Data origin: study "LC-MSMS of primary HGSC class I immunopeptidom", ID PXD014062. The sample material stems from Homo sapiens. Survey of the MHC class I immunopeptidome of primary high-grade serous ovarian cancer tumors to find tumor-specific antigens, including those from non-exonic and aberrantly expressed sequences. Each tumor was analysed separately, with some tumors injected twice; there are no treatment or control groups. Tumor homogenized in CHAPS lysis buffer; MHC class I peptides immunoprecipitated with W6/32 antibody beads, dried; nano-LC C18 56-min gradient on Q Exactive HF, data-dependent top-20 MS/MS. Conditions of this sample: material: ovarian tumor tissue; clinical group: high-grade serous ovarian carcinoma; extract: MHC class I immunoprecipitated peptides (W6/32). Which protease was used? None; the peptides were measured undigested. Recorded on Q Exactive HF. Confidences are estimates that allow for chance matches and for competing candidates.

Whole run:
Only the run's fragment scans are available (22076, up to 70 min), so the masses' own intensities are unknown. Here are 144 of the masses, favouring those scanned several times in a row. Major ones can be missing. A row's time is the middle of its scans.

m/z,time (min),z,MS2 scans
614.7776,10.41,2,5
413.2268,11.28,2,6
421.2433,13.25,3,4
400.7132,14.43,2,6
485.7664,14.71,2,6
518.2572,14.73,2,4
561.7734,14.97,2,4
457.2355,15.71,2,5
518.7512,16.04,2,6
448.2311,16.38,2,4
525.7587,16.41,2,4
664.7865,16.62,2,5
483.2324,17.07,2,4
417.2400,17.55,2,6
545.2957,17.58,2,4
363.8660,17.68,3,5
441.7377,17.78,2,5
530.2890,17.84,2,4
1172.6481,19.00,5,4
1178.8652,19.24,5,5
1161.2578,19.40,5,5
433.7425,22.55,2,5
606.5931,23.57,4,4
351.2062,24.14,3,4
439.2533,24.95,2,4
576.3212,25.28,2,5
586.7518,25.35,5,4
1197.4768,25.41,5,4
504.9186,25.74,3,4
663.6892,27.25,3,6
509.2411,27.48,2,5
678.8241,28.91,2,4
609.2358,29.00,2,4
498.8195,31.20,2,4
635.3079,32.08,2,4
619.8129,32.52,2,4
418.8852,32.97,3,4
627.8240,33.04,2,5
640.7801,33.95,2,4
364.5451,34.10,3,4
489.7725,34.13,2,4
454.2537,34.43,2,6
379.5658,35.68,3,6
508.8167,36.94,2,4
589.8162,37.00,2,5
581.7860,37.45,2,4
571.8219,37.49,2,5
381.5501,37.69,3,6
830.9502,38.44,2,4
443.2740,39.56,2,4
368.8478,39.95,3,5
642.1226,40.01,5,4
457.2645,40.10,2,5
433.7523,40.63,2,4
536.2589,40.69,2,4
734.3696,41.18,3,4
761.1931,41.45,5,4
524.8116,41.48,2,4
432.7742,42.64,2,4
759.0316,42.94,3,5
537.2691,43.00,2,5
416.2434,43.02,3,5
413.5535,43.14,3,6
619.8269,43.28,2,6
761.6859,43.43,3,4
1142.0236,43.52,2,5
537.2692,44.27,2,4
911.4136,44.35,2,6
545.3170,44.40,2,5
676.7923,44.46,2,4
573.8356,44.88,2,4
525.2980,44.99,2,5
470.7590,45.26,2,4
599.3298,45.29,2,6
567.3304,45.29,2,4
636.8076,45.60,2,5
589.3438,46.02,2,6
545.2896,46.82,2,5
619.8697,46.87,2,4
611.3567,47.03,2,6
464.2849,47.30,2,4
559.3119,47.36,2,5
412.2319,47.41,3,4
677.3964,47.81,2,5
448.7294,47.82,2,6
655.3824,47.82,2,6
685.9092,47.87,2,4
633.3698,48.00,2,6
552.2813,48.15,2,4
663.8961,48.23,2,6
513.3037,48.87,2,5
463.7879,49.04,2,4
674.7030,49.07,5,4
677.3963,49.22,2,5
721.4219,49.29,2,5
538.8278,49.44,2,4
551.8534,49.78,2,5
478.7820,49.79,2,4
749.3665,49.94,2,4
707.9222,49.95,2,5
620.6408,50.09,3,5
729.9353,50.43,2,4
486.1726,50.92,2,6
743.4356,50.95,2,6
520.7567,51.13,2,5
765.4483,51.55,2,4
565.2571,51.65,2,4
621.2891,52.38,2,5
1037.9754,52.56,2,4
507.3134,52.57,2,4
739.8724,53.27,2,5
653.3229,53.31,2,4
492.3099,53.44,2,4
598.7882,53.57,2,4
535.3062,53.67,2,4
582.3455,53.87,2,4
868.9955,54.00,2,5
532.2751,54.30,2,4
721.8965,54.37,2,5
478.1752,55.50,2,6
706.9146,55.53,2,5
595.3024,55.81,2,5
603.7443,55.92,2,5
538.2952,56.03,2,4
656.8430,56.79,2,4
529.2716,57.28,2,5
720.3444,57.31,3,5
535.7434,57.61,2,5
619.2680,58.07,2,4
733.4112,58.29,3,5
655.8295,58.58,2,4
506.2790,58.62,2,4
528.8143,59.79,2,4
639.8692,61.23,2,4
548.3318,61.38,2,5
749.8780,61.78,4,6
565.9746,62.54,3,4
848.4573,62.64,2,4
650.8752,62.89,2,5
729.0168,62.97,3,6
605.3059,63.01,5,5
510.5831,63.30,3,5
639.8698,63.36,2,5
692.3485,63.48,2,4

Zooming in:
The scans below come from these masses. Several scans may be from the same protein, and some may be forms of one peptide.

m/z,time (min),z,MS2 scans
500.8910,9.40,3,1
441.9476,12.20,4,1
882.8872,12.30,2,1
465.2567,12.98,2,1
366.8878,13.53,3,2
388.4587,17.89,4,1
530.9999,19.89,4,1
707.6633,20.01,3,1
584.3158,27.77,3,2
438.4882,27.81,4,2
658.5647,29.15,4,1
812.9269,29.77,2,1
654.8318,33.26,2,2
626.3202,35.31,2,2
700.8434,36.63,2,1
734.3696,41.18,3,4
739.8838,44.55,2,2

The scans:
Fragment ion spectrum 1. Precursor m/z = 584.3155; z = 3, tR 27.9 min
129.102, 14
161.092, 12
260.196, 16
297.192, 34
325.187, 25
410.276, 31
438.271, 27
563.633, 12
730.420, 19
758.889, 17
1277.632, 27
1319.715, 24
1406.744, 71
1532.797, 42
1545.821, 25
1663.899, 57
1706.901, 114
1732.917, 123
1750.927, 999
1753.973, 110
Marked peaks: 730.420 -> y7, 1319.715 -> y13, 1406.744 -> y14, 1277.632 -> b13, 1532.797 -> b15, 1545.821 -> y15-NH3, 161.092 -> a2, 1750.927 -> precursor
Hits: {"TSRSAAFSGRGAQVRLS": "90%"}
Source protein: Keratin, type II cytoskeletal 7 (KRT7, P08729) (or a close relative)

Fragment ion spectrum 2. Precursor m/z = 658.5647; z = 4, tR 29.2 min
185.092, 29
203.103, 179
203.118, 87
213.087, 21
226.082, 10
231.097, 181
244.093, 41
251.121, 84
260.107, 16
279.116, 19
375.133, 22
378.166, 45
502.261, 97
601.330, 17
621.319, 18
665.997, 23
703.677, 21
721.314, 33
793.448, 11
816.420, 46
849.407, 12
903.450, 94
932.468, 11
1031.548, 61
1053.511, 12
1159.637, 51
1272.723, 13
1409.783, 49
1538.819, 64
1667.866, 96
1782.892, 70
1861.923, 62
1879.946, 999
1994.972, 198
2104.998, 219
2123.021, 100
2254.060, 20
Marked peaks: 502.261 -> y4, 601.330 -> y5, 816.420 -> y7, 903.450 -> y8, 1031.548 -> y9, 1159.637 -> y10, 1272.723 -> y11, 1409.783 -> y12, 1538.819 -> y13, 1667.866 -> y14, 1782.892 -> y15, 1879.946 -> y16, 1994.972 -> y17, 2123.021 -> y18, 2254.060 -> y19, 231.097 -> b2, 378.166 -> b3, 1861.923 -> y16-H2O, 2104.998 -> y18-H2O, 1053.511 -> y18-NH3++, 213.087 -> b2-H2O, 203.103 -> a2, 244.093 -> QD internal, 251.121 -> FM-CO internal, 260.107 -> MQ internal, 279.116 -> FM internal, 375.133 -> MQD internal, 721.314 -> PDEEHL internal
Hits: {"TEFMQDPDEEHLKKSSQVPRTE": "99%"}
Source protein: PDZ and LIM domain protein 7 (PDLIM7, Q9NR12)

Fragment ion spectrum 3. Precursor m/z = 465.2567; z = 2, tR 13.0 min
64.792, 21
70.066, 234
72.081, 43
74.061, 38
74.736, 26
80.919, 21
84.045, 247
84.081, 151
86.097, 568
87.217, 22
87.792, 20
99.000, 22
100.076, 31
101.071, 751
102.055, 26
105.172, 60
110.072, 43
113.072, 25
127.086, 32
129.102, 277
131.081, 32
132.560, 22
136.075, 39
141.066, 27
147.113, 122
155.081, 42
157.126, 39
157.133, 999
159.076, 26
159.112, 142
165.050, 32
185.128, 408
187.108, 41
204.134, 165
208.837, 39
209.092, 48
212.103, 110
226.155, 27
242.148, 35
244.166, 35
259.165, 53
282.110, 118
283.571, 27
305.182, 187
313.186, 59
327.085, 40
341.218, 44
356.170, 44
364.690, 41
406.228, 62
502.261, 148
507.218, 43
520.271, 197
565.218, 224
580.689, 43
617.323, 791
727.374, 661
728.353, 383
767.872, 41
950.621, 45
Marked peaks: 147.113 -> y1, 204.134 -> y2, 305.182 -> y3, 406.228 -> y4, 520.271 -> y5, 617.323 -> y6, 185.128 -> b2, 313.186 -> b3, 129.102 -> y1-H2O, 187.108 -> y2-NH3, 502.261 -> y5-H2O, 727.374 -> y7-H2O, 728.353 -> y7-NH3, 157.133 -> a2, 131.081 -> TG-CO internal, 141.066 -> TG-H2O internal, 159.076 -> TG internal, 212.103 -> PN internal, 242.148 -> IQ internal, 70.066 -> Imm-P, 74.061 -> Imm-T, 84.045 -> Imm-Q-NH3, 84.081 -> Imm-K-NH3, 86.097 -> Imm-L/I, 101.071 -> Imm-Q
Hits: {"AIQPNTTGK": "99%"}
Source protein: Ezrin (EZR, P15311) (or a close relative)

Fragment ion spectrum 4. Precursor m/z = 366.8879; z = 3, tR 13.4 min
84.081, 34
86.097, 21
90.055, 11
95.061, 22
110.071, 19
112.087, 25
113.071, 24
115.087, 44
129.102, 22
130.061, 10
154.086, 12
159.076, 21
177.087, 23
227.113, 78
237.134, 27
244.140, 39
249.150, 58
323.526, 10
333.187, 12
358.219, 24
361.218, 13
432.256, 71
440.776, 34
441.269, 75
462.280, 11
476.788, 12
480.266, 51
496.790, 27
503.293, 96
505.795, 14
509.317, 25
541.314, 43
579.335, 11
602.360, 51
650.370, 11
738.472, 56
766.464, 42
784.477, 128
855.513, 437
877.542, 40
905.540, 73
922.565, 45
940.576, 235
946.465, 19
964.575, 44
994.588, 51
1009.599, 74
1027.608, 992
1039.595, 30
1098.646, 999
Marked peaks: 90.055 -> y1, 177.087 -> y2, 333.187 -> y3, 432.256 -> y4, 503.293 -> y5, 602.360 -> y6, 855.513 -> y8, 244.140 -> b2, 249.150 -> b4++, 766.464 -> b7, 922.565 -> b8, 1009.599 -> b9, 159.076 -> y2-H2O, 994.588 -> y9-NH3, 227.113 -> b2-NH3, 480.266 -> b4-NH3, 579.335 -> b5-NH3, 650.370 -> b6-NH3, 905.540 -> b8-NH3, 496.790 -> b9-NH3++, 738.472 -> a7, 1098.646 -> precursor, 112.087 -> Imm-R-NH3
Hits: {"SRPRVAVRSA": "99%"}
Source protein: Keratin, type II cytoskeletal 7 (KRT7, P08729) (or a close relative)

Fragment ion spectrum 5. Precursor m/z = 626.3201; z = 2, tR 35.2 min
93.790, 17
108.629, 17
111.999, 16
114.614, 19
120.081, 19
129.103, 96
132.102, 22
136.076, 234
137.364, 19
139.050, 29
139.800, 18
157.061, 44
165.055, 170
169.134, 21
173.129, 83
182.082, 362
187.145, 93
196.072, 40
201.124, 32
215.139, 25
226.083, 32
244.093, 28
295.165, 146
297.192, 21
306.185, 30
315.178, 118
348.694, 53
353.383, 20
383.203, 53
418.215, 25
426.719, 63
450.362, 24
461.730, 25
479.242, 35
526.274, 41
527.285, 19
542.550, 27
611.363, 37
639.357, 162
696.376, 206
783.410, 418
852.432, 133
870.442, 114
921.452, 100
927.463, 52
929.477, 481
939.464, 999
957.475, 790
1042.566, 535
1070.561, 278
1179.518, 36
Marked peaks: 182.082 -> y1, 295.165 -> y2, 315.178 -> b3, 526.274 -> b6, 639.357 -> b7, 696.376 -> b8, 348.694 -> b8++, 783.410 -> b9, 870.442 -> b10, 957.475 -> b11, 479.242 -> b11++, 1070.561 -> b12, 383.203 -> b9-H2O++, 852.432 -> b10-H2O, 426.719 -> b10-H2O++, 939.464 -> b11-H2O, 611.363 -> a7, 929.477 -> a11, 1042.566 -> a12, 173.129 -> SL-CO internal, 201.124 -> SL internal, 136.076 -> Imm-Y
Hits: {"SARPGGLGSSSLY": "90%"}

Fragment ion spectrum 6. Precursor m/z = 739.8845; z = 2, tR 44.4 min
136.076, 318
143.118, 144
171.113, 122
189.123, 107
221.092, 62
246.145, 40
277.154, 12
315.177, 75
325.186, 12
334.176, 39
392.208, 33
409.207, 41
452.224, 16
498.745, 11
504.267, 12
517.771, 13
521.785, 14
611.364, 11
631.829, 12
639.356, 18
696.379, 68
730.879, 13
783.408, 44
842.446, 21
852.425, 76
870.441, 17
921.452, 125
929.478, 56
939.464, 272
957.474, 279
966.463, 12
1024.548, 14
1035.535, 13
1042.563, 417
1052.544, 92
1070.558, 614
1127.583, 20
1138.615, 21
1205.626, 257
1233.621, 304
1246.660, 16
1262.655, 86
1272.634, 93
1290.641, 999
Against scan 5, the neutral mass is about 227.13 Da heavier. The peaks in common include that scan's b3, b7, b8, b9, b10, b11 and b12. Moved by the same mass: that scan's y1 to 409.207 (y4 here).
Marked peaks: 189.123 -> y2, 246.145 -> y3, 409.207 -> y4, 315.177 -> b3, 639.356 -> b7, 696.379 -> b8, 783.408 -> b9, 392.208 -> b9++, 870.441 -> b10, 957.474 -> b11, 1070.558 -> b12, 1233.621 -> b13, 1290.641 -> b14, 171.113 -> y2-H2O, 452.224 -> b5-NH3, 852.425 -> b10-H2O, 939.464 -> b11-H2O, 1052.544 -> b12-H2O, 1272.634 -> b14-H2O, 611.364 -> a7, 842.446 -> a10, 929.478 -> a11, 1042.563 -> a12, 1205.626 -> a13, 1262.655 -> a14, 730.879 -> precursor-H2O++, 221.092 -> YG internal, 277.154 -> LY internal, 325.186 -> PGGL internal, 334.176 -> LYG internal, 136.076 -> Imm-Y
Hits: {"SARPGGLGSSSLYGLG": "99%"}
Source protein: Keratin, type II cytoskeletal 7 (KRT7, P08729) (or a close relative)

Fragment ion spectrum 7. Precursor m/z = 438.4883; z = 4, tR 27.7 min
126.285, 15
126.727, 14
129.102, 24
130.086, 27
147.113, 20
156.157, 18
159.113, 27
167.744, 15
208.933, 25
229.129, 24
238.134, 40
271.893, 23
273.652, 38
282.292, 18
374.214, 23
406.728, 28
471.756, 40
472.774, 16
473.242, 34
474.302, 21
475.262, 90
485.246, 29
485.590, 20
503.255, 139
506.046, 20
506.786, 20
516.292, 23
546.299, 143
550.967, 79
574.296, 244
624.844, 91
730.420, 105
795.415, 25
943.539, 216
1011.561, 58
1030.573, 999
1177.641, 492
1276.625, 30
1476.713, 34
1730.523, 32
Marked peaks: 474.302 -> y4, 730.420 -> y7, 943.539 -> y9, 1030.573 -> y10, 1177.641 -> y11, 624.844 -> y12++, 503.255 -> b5, 574.296 -> b6, 506.786 -> y10-H2O++, 485.246 -> b5-H2O, 475.262 -> a5, 546.299 -> a6
Hits: {"TSRSAAFSGRGAQVRLS": "90%"}
Source protein: Keratin, type II cytoskeletal 7 (KRT7, P08729) (or a close relative)

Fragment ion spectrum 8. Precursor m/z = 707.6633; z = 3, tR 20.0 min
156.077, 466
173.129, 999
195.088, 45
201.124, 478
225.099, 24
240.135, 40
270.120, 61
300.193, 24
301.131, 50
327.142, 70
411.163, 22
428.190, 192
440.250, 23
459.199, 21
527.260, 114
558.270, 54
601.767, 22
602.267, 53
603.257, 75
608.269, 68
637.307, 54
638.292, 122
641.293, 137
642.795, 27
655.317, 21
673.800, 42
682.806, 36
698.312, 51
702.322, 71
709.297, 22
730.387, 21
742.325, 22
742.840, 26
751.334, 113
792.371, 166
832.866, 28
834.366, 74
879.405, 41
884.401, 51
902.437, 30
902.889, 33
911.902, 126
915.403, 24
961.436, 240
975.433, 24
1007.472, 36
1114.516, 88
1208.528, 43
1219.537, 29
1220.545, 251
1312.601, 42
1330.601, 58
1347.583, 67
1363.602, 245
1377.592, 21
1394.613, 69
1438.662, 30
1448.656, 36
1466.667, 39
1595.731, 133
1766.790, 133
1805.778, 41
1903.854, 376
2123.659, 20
Marked peaks: 156.077 -> y1, 270.120 -> y2, 327.142 -> y3, 428.190 -> y4, 527.260 -> y5, 655.317 -> y6, 792.371 -> y7, 879.405 -> y8, 1007.472 -> y9, 1219.537 -> y11, 1363.602 -> y13, 201.124 -> b2, 300.193 -> b3, 902.437 -> b9, 1114.516 -> b11, 1466.667 -> b14, 411.163 -> y4-NH3, 637.307 -> y6-H2O, 638.292 -> y6-NH3, 601.767 -> y11-NH3++, 742.325 -> y14-NH3++, 902.889 -> y17-NH3++, 440.250 -> b5-H2O, 1448.656 -> b14-H2O, 173.129 -> a2, 195.088 -> HG internal, 225.099 -> SH internal, 301.131 -> YH internal, 459.199 -> GTYH internal
Hits: {"TVVGTYHGSPDQSHQVTGNH": "99%"}
Source protein: Caprin-1 (CAPRIN1, Q14444)

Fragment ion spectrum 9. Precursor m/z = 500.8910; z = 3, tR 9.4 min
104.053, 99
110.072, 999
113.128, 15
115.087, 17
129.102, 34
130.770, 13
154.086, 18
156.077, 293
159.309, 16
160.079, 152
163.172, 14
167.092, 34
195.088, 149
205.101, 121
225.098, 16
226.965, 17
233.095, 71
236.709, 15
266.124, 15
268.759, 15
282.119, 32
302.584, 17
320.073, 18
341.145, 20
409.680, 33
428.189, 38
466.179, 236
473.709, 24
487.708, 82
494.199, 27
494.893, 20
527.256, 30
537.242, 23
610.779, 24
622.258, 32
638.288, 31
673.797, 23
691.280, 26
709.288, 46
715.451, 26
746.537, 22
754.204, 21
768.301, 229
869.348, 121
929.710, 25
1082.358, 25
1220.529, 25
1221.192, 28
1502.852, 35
Against scan 8, this peptide measures about 620.32 Da lighter. The peaks in common include that scan's y1, y4 and y5. Moved by the same mass: that scan's b9 to 282.119 (b3 here), b11 to 494.199 (b5 here).
Marked peaks: 156.077 -> y1, 428.189 -> y4, 527.256 -> y5, 195.088 -> b2, 282.119 -> b3, 494.199 -> b5, 622.258 -> b6, 709.288 -> b7, 487.708 -> b9++, 537.242 -> b10++, 638.288 -> y6-NH3, 691.280 -> b7-H2O, 167.092 -> a2, 225.098 -> SH internal, 266.124 -> HQ internal, 341.145 -> PDQ internal, 110.072 -> Imm-H
Hits: {"HGSPDQSHQVTGNH": "99%"}
Source protein: Caprin-1 (CAPRIN1, Q14444)

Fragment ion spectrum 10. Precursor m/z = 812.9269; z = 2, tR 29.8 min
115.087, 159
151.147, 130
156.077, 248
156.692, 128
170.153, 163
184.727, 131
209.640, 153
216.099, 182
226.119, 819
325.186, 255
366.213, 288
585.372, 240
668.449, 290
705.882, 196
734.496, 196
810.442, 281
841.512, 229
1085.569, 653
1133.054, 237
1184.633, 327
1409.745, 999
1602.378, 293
Marked peaks: 156.077 -> y1, 366.213 -> y3, 810.442 -> y8, 1085.569 -> y10, 1184.633 -> y11, 1409.745 -> y13, 216.099 -> b2, 226.119 -> QP internal, 325.186 -> PQV internal
Hits: {"SQPQVFQAGTSKPLH": "90%"}
Source protein: Caprin-1 (CAPRIN1, Q14444)

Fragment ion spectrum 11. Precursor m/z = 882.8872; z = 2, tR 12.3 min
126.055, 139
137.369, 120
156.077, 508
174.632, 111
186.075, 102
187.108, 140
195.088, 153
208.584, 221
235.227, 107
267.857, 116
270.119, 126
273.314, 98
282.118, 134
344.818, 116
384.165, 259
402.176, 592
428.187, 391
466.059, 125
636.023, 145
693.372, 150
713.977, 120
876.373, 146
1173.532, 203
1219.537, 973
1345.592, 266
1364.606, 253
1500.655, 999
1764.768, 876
Against scan 8, the neutral mass is about 356.21 Da lighter. Recurring here: that scan's y1, y2, y4 and y11.
Marked peaks: 156.077 -> y1, 270.119 -> y2, 428.187 -> y4, 1219.537 -> y11, 1500.655 -> y14, 402.176 -> b3, 1345.592 -> y13-H2O, 384.165 -> b3-H2O, 1764.768 -> precursor, 195.088 -> HG internal, 282.118 -> HGS internal
Hits: {"TYHGSPDQSHQVTGNH": "90%"}
Source protein: Caprin-1 (CAPRIN1, Q14444)

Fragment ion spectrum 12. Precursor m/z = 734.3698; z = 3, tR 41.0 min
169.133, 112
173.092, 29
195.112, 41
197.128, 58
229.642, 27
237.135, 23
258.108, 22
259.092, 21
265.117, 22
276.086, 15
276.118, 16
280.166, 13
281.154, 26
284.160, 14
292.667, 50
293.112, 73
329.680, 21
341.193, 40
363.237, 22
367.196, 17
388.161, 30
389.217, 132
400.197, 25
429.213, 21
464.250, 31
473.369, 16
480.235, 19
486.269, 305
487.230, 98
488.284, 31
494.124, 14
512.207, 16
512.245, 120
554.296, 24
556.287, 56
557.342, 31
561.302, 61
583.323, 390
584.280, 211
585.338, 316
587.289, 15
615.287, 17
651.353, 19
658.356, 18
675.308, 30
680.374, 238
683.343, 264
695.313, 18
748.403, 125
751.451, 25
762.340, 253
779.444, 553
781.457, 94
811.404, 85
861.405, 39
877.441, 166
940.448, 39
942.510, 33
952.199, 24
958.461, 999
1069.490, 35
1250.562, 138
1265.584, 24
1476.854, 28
Marked peaks: 276.118 -> y2, 512.245 -> y4, 675.308 -> y5, 762.340 -> y6, 861.405 -> y7, 958.461 -> y8, 1250.562 -> y10, 173.092 -> b2, 367.196 -> b4, 464.250 -> b5, 561.302 -> b6, 658.356 -> b7, 258.108 -> y2-H2O, 259.092 -> y2-NH3, 940.448 -> y8-H2O, 1069.490 -> y9-H2O, 284.160 -> PVS internal, 388.161 -> SYH internal, 389.217 -> PPPP internal, 400.197 -> YHV internal, 486.269 -> PPPPP internal, 487.230 -> VSYH internal, 488.284 -> PPPPV internal, 554.296 -> PPPVY internal, 583.323 -> PPPPPP internal, 584.280 -> PVSYH internal, 585.338 -> PPPPPV internal, 651.353 -> PPPPVY internal, 683.343 -> PPPVYE internal
Hits: {"TAPPPPPPPVYEPVSYHVQE": "99%"}
Source protein: Ezrin (EZR, P15311)

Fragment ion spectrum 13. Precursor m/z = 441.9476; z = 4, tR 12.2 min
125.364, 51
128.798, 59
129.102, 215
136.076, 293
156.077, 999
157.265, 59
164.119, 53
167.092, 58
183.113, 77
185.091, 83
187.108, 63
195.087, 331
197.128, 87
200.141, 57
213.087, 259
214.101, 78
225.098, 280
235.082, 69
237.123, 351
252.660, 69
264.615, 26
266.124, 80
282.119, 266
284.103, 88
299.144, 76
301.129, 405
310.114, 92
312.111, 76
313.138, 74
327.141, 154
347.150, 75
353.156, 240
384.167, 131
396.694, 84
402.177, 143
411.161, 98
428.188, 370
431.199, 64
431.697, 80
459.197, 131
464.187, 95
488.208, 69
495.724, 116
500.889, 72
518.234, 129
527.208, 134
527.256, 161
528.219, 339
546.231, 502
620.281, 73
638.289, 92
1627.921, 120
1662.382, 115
The same neutral mass as scan 11, at another charge and at about the same time. The peaks in common include that scan's b3, y1 and y4.
Marked peaks: 156.077 -> y1, 327.141 -> y3, 428.188 -> y4, 527.256 -> y5, 396.694 -> y7++, 500.889 -> y14+++, 402.177 -> b3, 459.197 -> b4, 546.231 -> b5, 310.114 -> y3-NH3, 411.161 -> y4-NH3, 638.289 -> y6-NH3, 431.199 -> y8-H2O++, 431.697 -> y8-NH3++, 495.724 -> y9-NH3++, 384.167 -> b3-H2O, 528.219 -> b5-H2O, 264.615 -> b5-H2O++, 313.138 -> b6-H2O++, 237.123 -> a2, 518.234 -> a5, 167.092 -> HG-CO internal, 185.091 -> SP internal, 195.087 -> HG internal, 213.087 -> PD internal, 225.098 -> SH internal, 266.124 -> HQ internal, 282.119 -> HGS internal, 301.129 -> YH internal, 353.156 -> QSH internal, 136.076 -> Imm-Y
Hits: {"TYHGSPDQSHQVTGNH": "99%"}
Source protein: Caprin-1 (CAPRIN1, Q14444)

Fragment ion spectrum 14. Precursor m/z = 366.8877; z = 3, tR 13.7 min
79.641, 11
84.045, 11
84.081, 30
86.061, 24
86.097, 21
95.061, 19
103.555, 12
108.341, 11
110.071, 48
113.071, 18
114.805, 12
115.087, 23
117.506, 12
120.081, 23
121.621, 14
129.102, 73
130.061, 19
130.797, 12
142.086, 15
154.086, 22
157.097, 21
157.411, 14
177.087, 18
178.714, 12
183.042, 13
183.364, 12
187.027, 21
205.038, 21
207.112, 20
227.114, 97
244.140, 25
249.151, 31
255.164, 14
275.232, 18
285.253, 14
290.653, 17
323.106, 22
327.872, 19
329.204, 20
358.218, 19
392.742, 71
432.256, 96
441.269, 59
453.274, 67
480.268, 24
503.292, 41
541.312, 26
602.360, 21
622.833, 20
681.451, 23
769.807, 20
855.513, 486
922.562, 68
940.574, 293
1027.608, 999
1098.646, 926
The same precursor as scan 4 and at about the same time. Recurring here: that scan's b2, b4++, b8, y2, y4, y5, y6 and y8.
Marked peaks: 177.087 -> y2, 432.256 -> y4, 503.292 -> y5, 602.360 -> y6, 855.513 -> y8, 244.140 -> b2, 249.151 -> b4++, 922.562 -> b8, 227.114 -> b2-NH3, 480.268 -> b4-NH3, 453.274 -> b8-NH3++, 1098.646 -> precursor
Hits: {"SRPRVAVRSA": "99%"}
Source protein: Keratin, type II cytoskeletal 7 (KRT7, P08729) (or a close relative)

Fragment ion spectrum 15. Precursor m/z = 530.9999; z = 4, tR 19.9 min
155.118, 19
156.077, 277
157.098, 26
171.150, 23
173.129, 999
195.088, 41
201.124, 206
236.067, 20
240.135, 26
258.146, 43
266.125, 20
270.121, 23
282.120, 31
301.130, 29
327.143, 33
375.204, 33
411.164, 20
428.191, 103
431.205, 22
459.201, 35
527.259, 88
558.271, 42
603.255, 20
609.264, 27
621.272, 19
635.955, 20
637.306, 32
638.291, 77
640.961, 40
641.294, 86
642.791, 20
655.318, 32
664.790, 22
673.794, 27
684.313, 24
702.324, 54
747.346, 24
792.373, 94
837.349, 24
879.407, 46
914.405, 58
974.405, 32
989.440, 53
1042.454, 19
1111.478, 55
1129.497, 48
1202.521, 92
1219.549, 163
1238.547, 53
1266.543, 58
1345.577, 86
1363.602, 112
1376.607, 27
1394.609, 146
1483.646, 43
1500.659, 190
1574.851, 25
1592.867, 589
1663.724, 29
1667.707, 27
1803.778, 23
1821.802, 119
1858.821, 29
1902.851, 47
Same neutral mass as scan 8, in a different charge state and at about the same time. The peaks in common include scan 8's y3, y4, y5, y6, y7, y8, y11 and y13.
Marked peaks: 156.077 -> y1, 270.121 -> y2, 327.143 -> y3, 428.191 -> y4, 527.259 -> y5, 655.318 -> y6, 792.373 -> y7, 879.407 -> y8, 1219.549 -> y11, 1363.602 -> y13, 1500.659 -> y14, 1663.724 -> y15, 1821.802 -> y17, 640.961 -> y18+++, 201.124 -> b2, 411.164 -> y4-NH3, 637.306 -> y6-H2O, 638.291 -> y6-NH3, 431.205 -> y8-H2O++, 1202.521 -> y11-NH3, 673.794 -> y13-NH3++, 1483.646 -> y14-NH3, 1803.778 -> y17-H2O, 1902.851 -> y18-H2O, 173.129 -> a2, 157.098 -> VG internal, 195.088 -> HG internal, 240.135 -> VGT-H2O internal, 258.146 -> VGT internal, 266.125 -> HQ internal, 282.120 -> HGS internal, 301.130 -> YH internal, 459.201 -> GTYH internal, 641.294 -> y18+++ iso1
Hits: {"TVVGTYHGSPDQSHQVTGNH": "99%"}
Source protein: Caprin-1 (CAPRIN1, Q14444)

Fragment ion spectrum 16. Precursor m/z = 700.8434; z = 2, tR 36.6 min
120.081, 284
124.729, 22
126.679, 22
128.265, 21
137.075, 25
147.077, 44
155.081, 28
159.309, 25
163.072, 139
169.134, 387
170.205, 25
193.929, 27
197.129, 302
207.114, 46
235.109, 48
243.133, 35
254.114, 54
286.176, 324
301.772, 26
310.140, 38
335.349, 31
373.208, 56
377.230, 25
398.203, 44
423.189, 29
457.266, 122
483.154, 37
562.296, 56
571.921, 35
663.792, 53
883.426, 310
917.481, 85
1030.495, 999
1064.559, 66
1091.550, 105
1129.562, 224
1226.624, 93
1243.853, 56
Marked peaks: 163.072 -> y2, 310.140 -> y3, 883.426 -> y9, 1030.495 -> y10, 1129.562 -> y11, 1226.624 -> y12, 1091.550 -> b11, 254.114 -> b3-H2O, 147.077 -> a2, 169.134 -> PV-CO internal, 197.129 -> PV internal, 207.114 -> FS-CO internal, 235.109 -> FS internal, 120.081 -> Imm-F
Hits: {"SSPVFTSRSAAFSG": "90%"}
Source protein: Keratin, type II cytoskeletal 7 (KRT7, P08729) (or a close relative)

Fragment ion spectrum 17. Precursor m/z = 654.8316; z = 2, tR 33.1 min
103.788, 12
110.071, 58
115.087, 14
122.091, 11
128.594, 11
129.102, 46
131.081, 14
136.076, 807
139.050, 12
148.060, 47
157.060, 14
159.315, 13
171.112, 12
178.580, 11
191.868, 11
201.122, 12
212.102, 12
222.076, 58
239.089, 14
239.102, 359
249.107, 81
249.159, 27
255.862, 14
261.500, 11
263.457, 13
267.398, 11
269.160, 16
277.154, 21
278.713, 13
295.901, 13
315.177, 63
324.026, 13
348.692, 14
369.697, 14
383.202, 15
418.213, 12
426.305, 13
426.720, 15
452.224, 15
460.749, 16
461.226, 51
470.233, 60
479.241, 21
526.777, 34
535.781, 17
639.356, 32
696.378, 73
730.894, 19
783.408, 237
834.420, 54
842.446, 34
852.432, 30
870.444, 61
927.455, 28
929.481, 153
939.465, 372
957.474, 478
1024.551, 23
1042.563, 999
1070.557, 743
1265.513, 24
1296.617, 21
Compared with scan 5, the neutral mass is about 57.02 Da heavier. The peaks in common include that scan's b7, b8, b8++, b9, b10, b11, b11++ and b12. Shifted by that mass: that scan's y1 to 239.102 (y2 here).
Marked peaks: 239.102 -> y2, 315.177 -> b3, 639.356 -> b7, 696.378 -> b8, 348.692 -> b8++, 783.408 -> b9, 870.444 -> b10, 957.474 -> b11, 479.241 -> b11++, 1070.557 -> b12, 535.781 -> b12++, 452.224 -> b5-NH3, 383.202 -> b9-H2O++, 852.432 -> b10-H2O, 426.720 -> b10-H2O++, 939.465 -> b11-H2O, 470.233 -> b11-H2O++, 526.777 -> b12-H2O++, 131.081 -> a2, 842.446 -> a10, 929.481 -> a11, 1042.563 -> a12, 171.112 -> GL internal, 201.122 -> SL internal, 212.102 -> PGG internal, 249.159 -> LY-CO internal, 277.154 -> LY internal, 136.076 -> Imm-Y
Hits: {"SARPGGLGSSSLYG": "99%"}
Source protein: Keratin, type II cytoskeletal 7 (KRT7, P08729) (or a close relative)

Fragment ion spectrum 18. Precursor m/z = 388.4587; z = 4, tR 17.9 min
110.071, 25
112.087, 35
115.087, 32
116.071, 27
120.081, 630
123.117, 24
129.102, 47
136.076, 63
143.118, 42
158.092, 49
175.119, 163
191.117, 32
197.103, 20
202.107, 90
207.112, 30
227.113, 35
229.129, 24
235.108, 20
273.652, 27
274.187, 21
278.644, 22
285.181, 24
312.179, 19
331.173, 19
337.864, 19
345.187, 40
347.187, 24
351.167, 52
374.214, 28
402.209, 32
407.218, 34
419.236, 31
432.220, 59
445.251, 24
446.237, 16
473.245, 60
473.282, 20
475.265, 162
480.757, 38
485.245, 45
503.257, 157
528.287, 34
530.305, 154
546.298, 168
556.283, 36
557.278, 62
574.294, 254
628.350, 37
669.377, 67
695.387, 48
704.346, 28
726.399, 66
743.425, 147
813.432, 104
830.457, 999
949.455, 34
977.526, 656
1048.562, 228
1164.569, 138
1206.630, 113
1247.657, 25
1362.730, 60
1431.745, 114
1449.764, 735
Against scan 7, the neutral mass is about 200.12 Da lighter. Shared peaks include that scan's b5 and b6. Moved by the same mass: that scan's y4 to 274.187 (y2 here), y7 to 530.305 (y5 here), y9 to 743.425 (y7 here), y10 to 830.457 (y8 here), y11 to 977.526 (y9 here).
Marked peaks: 175.119 -> y1, 274.187 -> y2, 473.282 -> y4, 530.305 -> y5, 743.425 -> y7, 830.457 -> y8, 977.526 -> y9, 1048.562 -> y10, 1206.630 -> y12, 1362.730 -> y13, 1449.764 -> y14, 345.187 -> b3, 432.220 -> b4, 503.257 -> b5, 574.294 -> b6, 158.092 -> y1-NH3, 669.377 -> y6-NH3, 726.399 -> y7-NH3, 813.432 -> y8-NH3, 407.218 -> y8-NH3++, 480.757 -> y9-NH3++, 1431.745 -> y14-H2O, 485.245 -> b5-H2O, 556.283 -> b6-H2O, 278.644 -> b6-H2O++, 475.265 -> a5, 546.298 -> a6, 207.112 -> FS-CO internal, 235.108 -> FS internal, 331.173 -> SRS internal, 402.209 -> SRSA internal, 112.087 -> Imm-R-NH3, 120.081 -> Imm-F
Hits: {"TSRSAAFSGRGAQVR": "99%"}
Source protein: Keratin, type II cytoskeletal 7 (KRT7, P08729) (or a close relative)

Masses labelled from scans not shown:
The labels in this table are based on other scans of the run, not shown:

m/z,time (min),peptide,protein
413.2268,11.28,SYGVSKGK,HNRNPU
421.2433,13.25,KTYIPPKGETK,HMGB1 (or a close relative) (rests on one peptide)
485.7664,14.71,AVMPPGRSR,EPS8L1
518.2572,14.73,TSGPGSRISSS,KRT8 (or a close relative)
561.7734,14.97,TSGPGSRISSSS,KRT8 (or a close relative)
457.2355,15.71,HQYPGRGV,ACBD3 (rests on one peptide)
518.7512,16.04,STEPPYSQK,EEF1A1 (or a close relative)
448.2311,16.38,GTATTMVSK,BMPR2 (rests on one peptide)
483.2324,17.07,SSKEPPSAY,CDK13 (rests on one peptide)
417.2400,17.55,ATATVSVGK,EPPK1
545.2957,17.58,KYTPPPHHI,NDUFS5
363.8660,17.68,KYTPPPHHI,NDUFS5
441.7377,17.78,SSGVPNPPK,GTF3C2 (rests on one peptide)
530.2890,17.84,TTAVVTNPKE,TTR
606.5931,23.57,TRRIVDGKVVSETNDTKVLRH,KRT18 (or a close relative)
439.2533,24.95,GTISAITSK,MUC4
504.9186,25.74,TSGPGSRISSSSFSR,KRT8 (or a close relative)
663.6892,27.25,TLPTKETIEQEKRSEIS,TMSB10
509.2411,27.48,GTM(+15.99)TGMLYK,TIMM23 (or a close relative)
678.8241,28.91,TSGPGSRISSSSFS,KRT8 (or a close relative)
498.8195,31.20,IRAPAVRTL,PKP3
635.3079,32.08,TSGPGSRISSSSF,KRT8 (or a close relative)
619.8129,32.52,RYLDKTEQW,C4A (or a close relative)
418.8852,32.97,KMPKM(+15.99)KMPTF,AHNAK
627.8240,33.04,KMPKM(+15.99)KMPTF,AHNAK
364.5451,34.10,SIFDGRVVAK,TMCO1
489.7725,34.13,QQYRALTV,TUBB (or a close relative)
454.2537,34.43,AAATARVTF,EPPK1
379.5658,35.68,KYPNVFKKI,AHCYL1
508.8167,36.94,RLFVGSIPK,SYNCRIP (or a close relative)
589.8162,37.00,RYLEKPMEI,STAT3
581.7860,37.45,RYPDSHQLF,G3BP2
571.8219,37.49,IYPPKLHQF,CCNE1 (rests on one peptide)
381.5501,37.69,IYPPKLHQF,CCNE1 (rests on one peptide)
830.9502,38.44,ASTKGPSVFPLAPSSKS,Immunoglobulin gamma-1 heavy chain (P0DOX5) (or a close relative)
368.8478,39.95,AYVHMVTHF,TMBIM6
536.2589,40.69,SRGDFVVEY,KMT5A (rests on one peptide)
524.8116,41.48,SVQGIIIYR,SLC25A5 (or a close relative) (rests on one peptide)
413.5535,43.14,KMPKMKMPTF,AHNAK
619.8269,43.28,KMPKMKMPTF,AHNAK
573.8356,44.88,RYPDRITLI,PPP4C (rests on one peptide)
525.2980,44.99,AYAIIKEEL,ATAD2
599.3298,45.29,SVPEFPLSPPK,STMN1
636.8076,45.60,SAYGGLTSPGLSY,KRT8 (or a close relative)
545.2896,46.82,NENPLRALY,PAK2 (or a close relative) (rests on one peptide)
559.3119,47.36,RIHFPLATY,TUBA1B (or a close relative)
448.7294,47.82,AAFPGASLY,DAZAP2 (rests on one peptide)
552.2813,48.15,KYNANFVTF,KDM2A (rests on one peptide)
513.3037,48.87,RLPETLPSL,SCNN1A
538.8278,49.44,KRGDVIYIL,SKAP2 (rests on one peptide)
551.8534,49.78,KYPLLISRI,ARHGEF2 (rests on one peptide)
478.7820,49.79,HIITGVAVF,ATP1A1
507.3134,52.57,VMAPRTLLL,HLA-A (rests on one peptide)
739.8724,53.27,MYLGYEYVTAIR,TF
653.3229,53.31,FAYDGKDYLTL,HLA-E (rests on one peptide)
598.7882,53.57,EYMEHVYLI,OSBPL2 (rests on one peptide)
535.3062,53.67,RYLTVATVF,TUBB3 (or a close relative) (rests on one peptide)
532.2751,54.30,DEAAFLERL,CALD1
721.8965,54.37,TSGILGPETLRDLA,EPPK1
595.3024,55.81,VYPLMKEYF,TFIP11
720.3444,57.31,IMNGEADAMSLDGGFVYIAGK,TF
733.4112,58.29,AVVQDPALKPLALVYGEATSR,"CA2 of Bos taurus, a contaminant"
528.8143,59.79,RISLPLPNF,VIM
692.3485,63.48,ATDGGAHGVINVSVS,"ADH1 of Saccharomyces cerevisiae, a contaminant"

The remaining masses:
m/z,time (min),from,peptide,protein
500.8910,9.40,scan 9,HGSPDQSHQVTGNH,CAPRIN1
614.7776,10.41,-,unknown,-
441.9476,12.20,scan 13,TYHGSPDQSHQVTGNH,CAPRIN1
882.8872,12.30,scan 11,TYHGSPDQSHQVTGNH,CAPRIN1
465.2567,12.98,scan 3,AIQPNTTGK,EZR (or a close relative)
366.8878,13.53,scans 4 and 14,SRPRVAVRSA,KRT7 (or a close relative)
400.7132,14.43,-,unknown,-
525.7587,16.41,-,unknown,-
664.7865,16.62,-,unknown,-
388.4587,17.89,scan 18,TSRSAAFSGRGAQVR,KRT7 (or a close relative)
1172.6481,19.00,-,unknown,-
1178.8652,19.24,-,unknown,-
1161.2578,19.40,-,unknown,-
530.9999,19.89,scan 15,TVVGTYHGSPDQSHQVTGNH,CAPRIN1
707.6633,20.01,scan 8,TVVGTYHGSPDQSHQVTGNH,CAPRIN1
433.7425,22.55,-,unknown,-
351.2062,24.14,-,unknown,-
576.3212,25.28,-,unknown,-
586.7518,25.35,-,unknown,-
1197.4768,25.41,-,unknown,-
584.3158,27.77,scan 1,TSRSAAFSGRGAQVRLS,KRT7 (or a close relative)
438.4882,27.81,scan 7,TSRSAAFSGRGAQVRLS,KRT7 (or a close relative)
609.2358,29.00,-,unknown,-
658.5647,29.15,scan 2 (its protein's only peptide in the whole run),TEFMQDPDEEHLKKSSQVPRTE,PDLIM7 (rests on one peptide)
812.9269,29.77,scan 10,SQPQVFQAGTSKPLH,CAPRIN1
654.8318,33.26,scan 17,SARPGGLGSSSLYG,KRT7 (or a close relative)
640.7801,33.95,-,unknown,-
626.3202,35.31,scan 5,SARPGGLGSSSLY,-
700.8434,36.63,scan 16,SSPVFTSRSAAFSG,KRT7 (or a close relative)
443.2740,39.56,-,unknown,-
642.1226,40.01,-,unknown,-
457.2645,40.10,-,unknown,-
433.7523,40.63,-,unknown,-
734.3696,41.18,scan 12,TAPPPPPPPVYEPVSYHVQE,EZR
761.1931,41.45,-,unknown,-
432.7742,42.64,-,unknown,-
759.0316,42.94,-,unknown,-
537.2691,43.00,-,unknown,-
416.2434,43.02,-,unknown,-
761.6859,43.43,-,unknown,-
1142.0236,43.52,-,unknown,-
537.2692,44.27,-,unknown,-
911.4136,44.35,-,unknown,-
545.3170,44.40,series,"probably an ethoxylated polymer, in a series 44.026 Da apart in neutral mass",-
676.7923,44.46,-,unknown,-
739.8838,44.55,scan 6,SARPGGLGSSSLYGLG,KRT7 (or a close relative)
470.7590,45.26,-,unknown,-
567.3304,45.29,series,"probably an ethoxylated polymer, in a series 44.026 Da apart in neutral mass",-
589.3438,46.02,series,"probably an ethoxylated polymer, in a series 44.026 Da apart in neutral mass",-
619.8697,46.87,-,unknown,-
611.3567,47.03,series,"probably an ethoxylated polymer, in a series 44.026 Da apart in neutral mass",-
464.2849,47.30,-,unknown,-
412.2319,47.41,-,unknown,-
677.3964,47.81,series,"probably an ethoxylated polymer, in a series 44.026 Da apart in neutral mass",-
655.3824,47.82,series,"probably an ethoxylated polymer, in a series 44.026 Da apart in neutral mass",-
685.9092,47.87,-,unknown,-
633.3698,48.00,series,"probably an ethoxylated polymer, in a series 44.026 Da apart in neutral mass",-
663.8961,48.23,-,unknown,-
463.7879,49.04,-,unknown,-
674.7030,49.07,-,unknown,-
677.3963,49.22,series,"probably an ethoxylated polymer, in a series 44.026 Da apart in neutral mass",-
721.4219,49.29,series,"probably an ethoxylated polymer, in a series 44.026 Da apart in neutral mass",-
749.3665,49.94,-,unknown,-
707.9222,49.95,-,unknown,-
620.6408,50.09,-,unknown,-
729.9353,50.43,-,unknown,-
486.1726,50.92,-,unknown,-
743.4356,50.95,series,"probably an ethoxylated polymer, in a series 44.026 Da apart in neutral mass",-
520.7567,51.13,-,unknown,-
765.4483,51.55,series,"probably an ethoxylated polymer, in a series 44.026 Da apart in neutral mass",-
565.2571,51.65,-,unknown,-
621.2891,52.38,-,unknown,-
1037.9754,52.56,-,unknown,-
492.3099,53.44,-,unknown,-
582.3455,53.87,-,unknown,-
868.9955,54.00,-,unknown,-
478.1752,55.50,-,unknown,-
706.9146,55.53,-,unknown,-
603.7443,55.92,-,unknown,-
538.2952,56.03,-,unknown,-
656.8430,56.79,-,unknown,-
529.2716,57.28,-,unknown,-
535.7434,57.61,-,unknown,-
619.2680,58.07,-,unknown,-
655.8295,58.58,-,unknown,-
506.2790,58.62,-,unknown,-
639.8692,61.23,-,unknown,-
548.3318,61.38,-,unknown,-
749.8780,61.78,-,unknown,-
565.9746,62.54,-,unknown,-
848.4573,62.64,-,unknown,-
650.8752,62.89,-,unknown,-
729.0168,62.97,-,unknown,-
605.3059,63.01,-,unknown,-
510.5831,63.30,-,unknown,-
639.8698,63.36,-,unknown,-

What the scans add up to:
- Scans 1, 4, 6, 7, 14, 16, 17 and 18: 6 peptides of Keratin, type II cytoskeletal 7 (KRT7, P08729). These scans cover residues 6-43 and 45-54 of its 469 residues.
- Scans 3 and 12: 2 peptides of Ezrin (EZR, P15311). These scans cover residues 19-27 and 468-487 of its 586 residues. 1 of the peptides could also come from a close relative.
- Scans 8, 9, 10, 11, 13 and 15: 4 peptides of Caprin-1 (CAPRIN1, Q14444). These scans cover residues 488-502 and 568-587 of its 709 residues.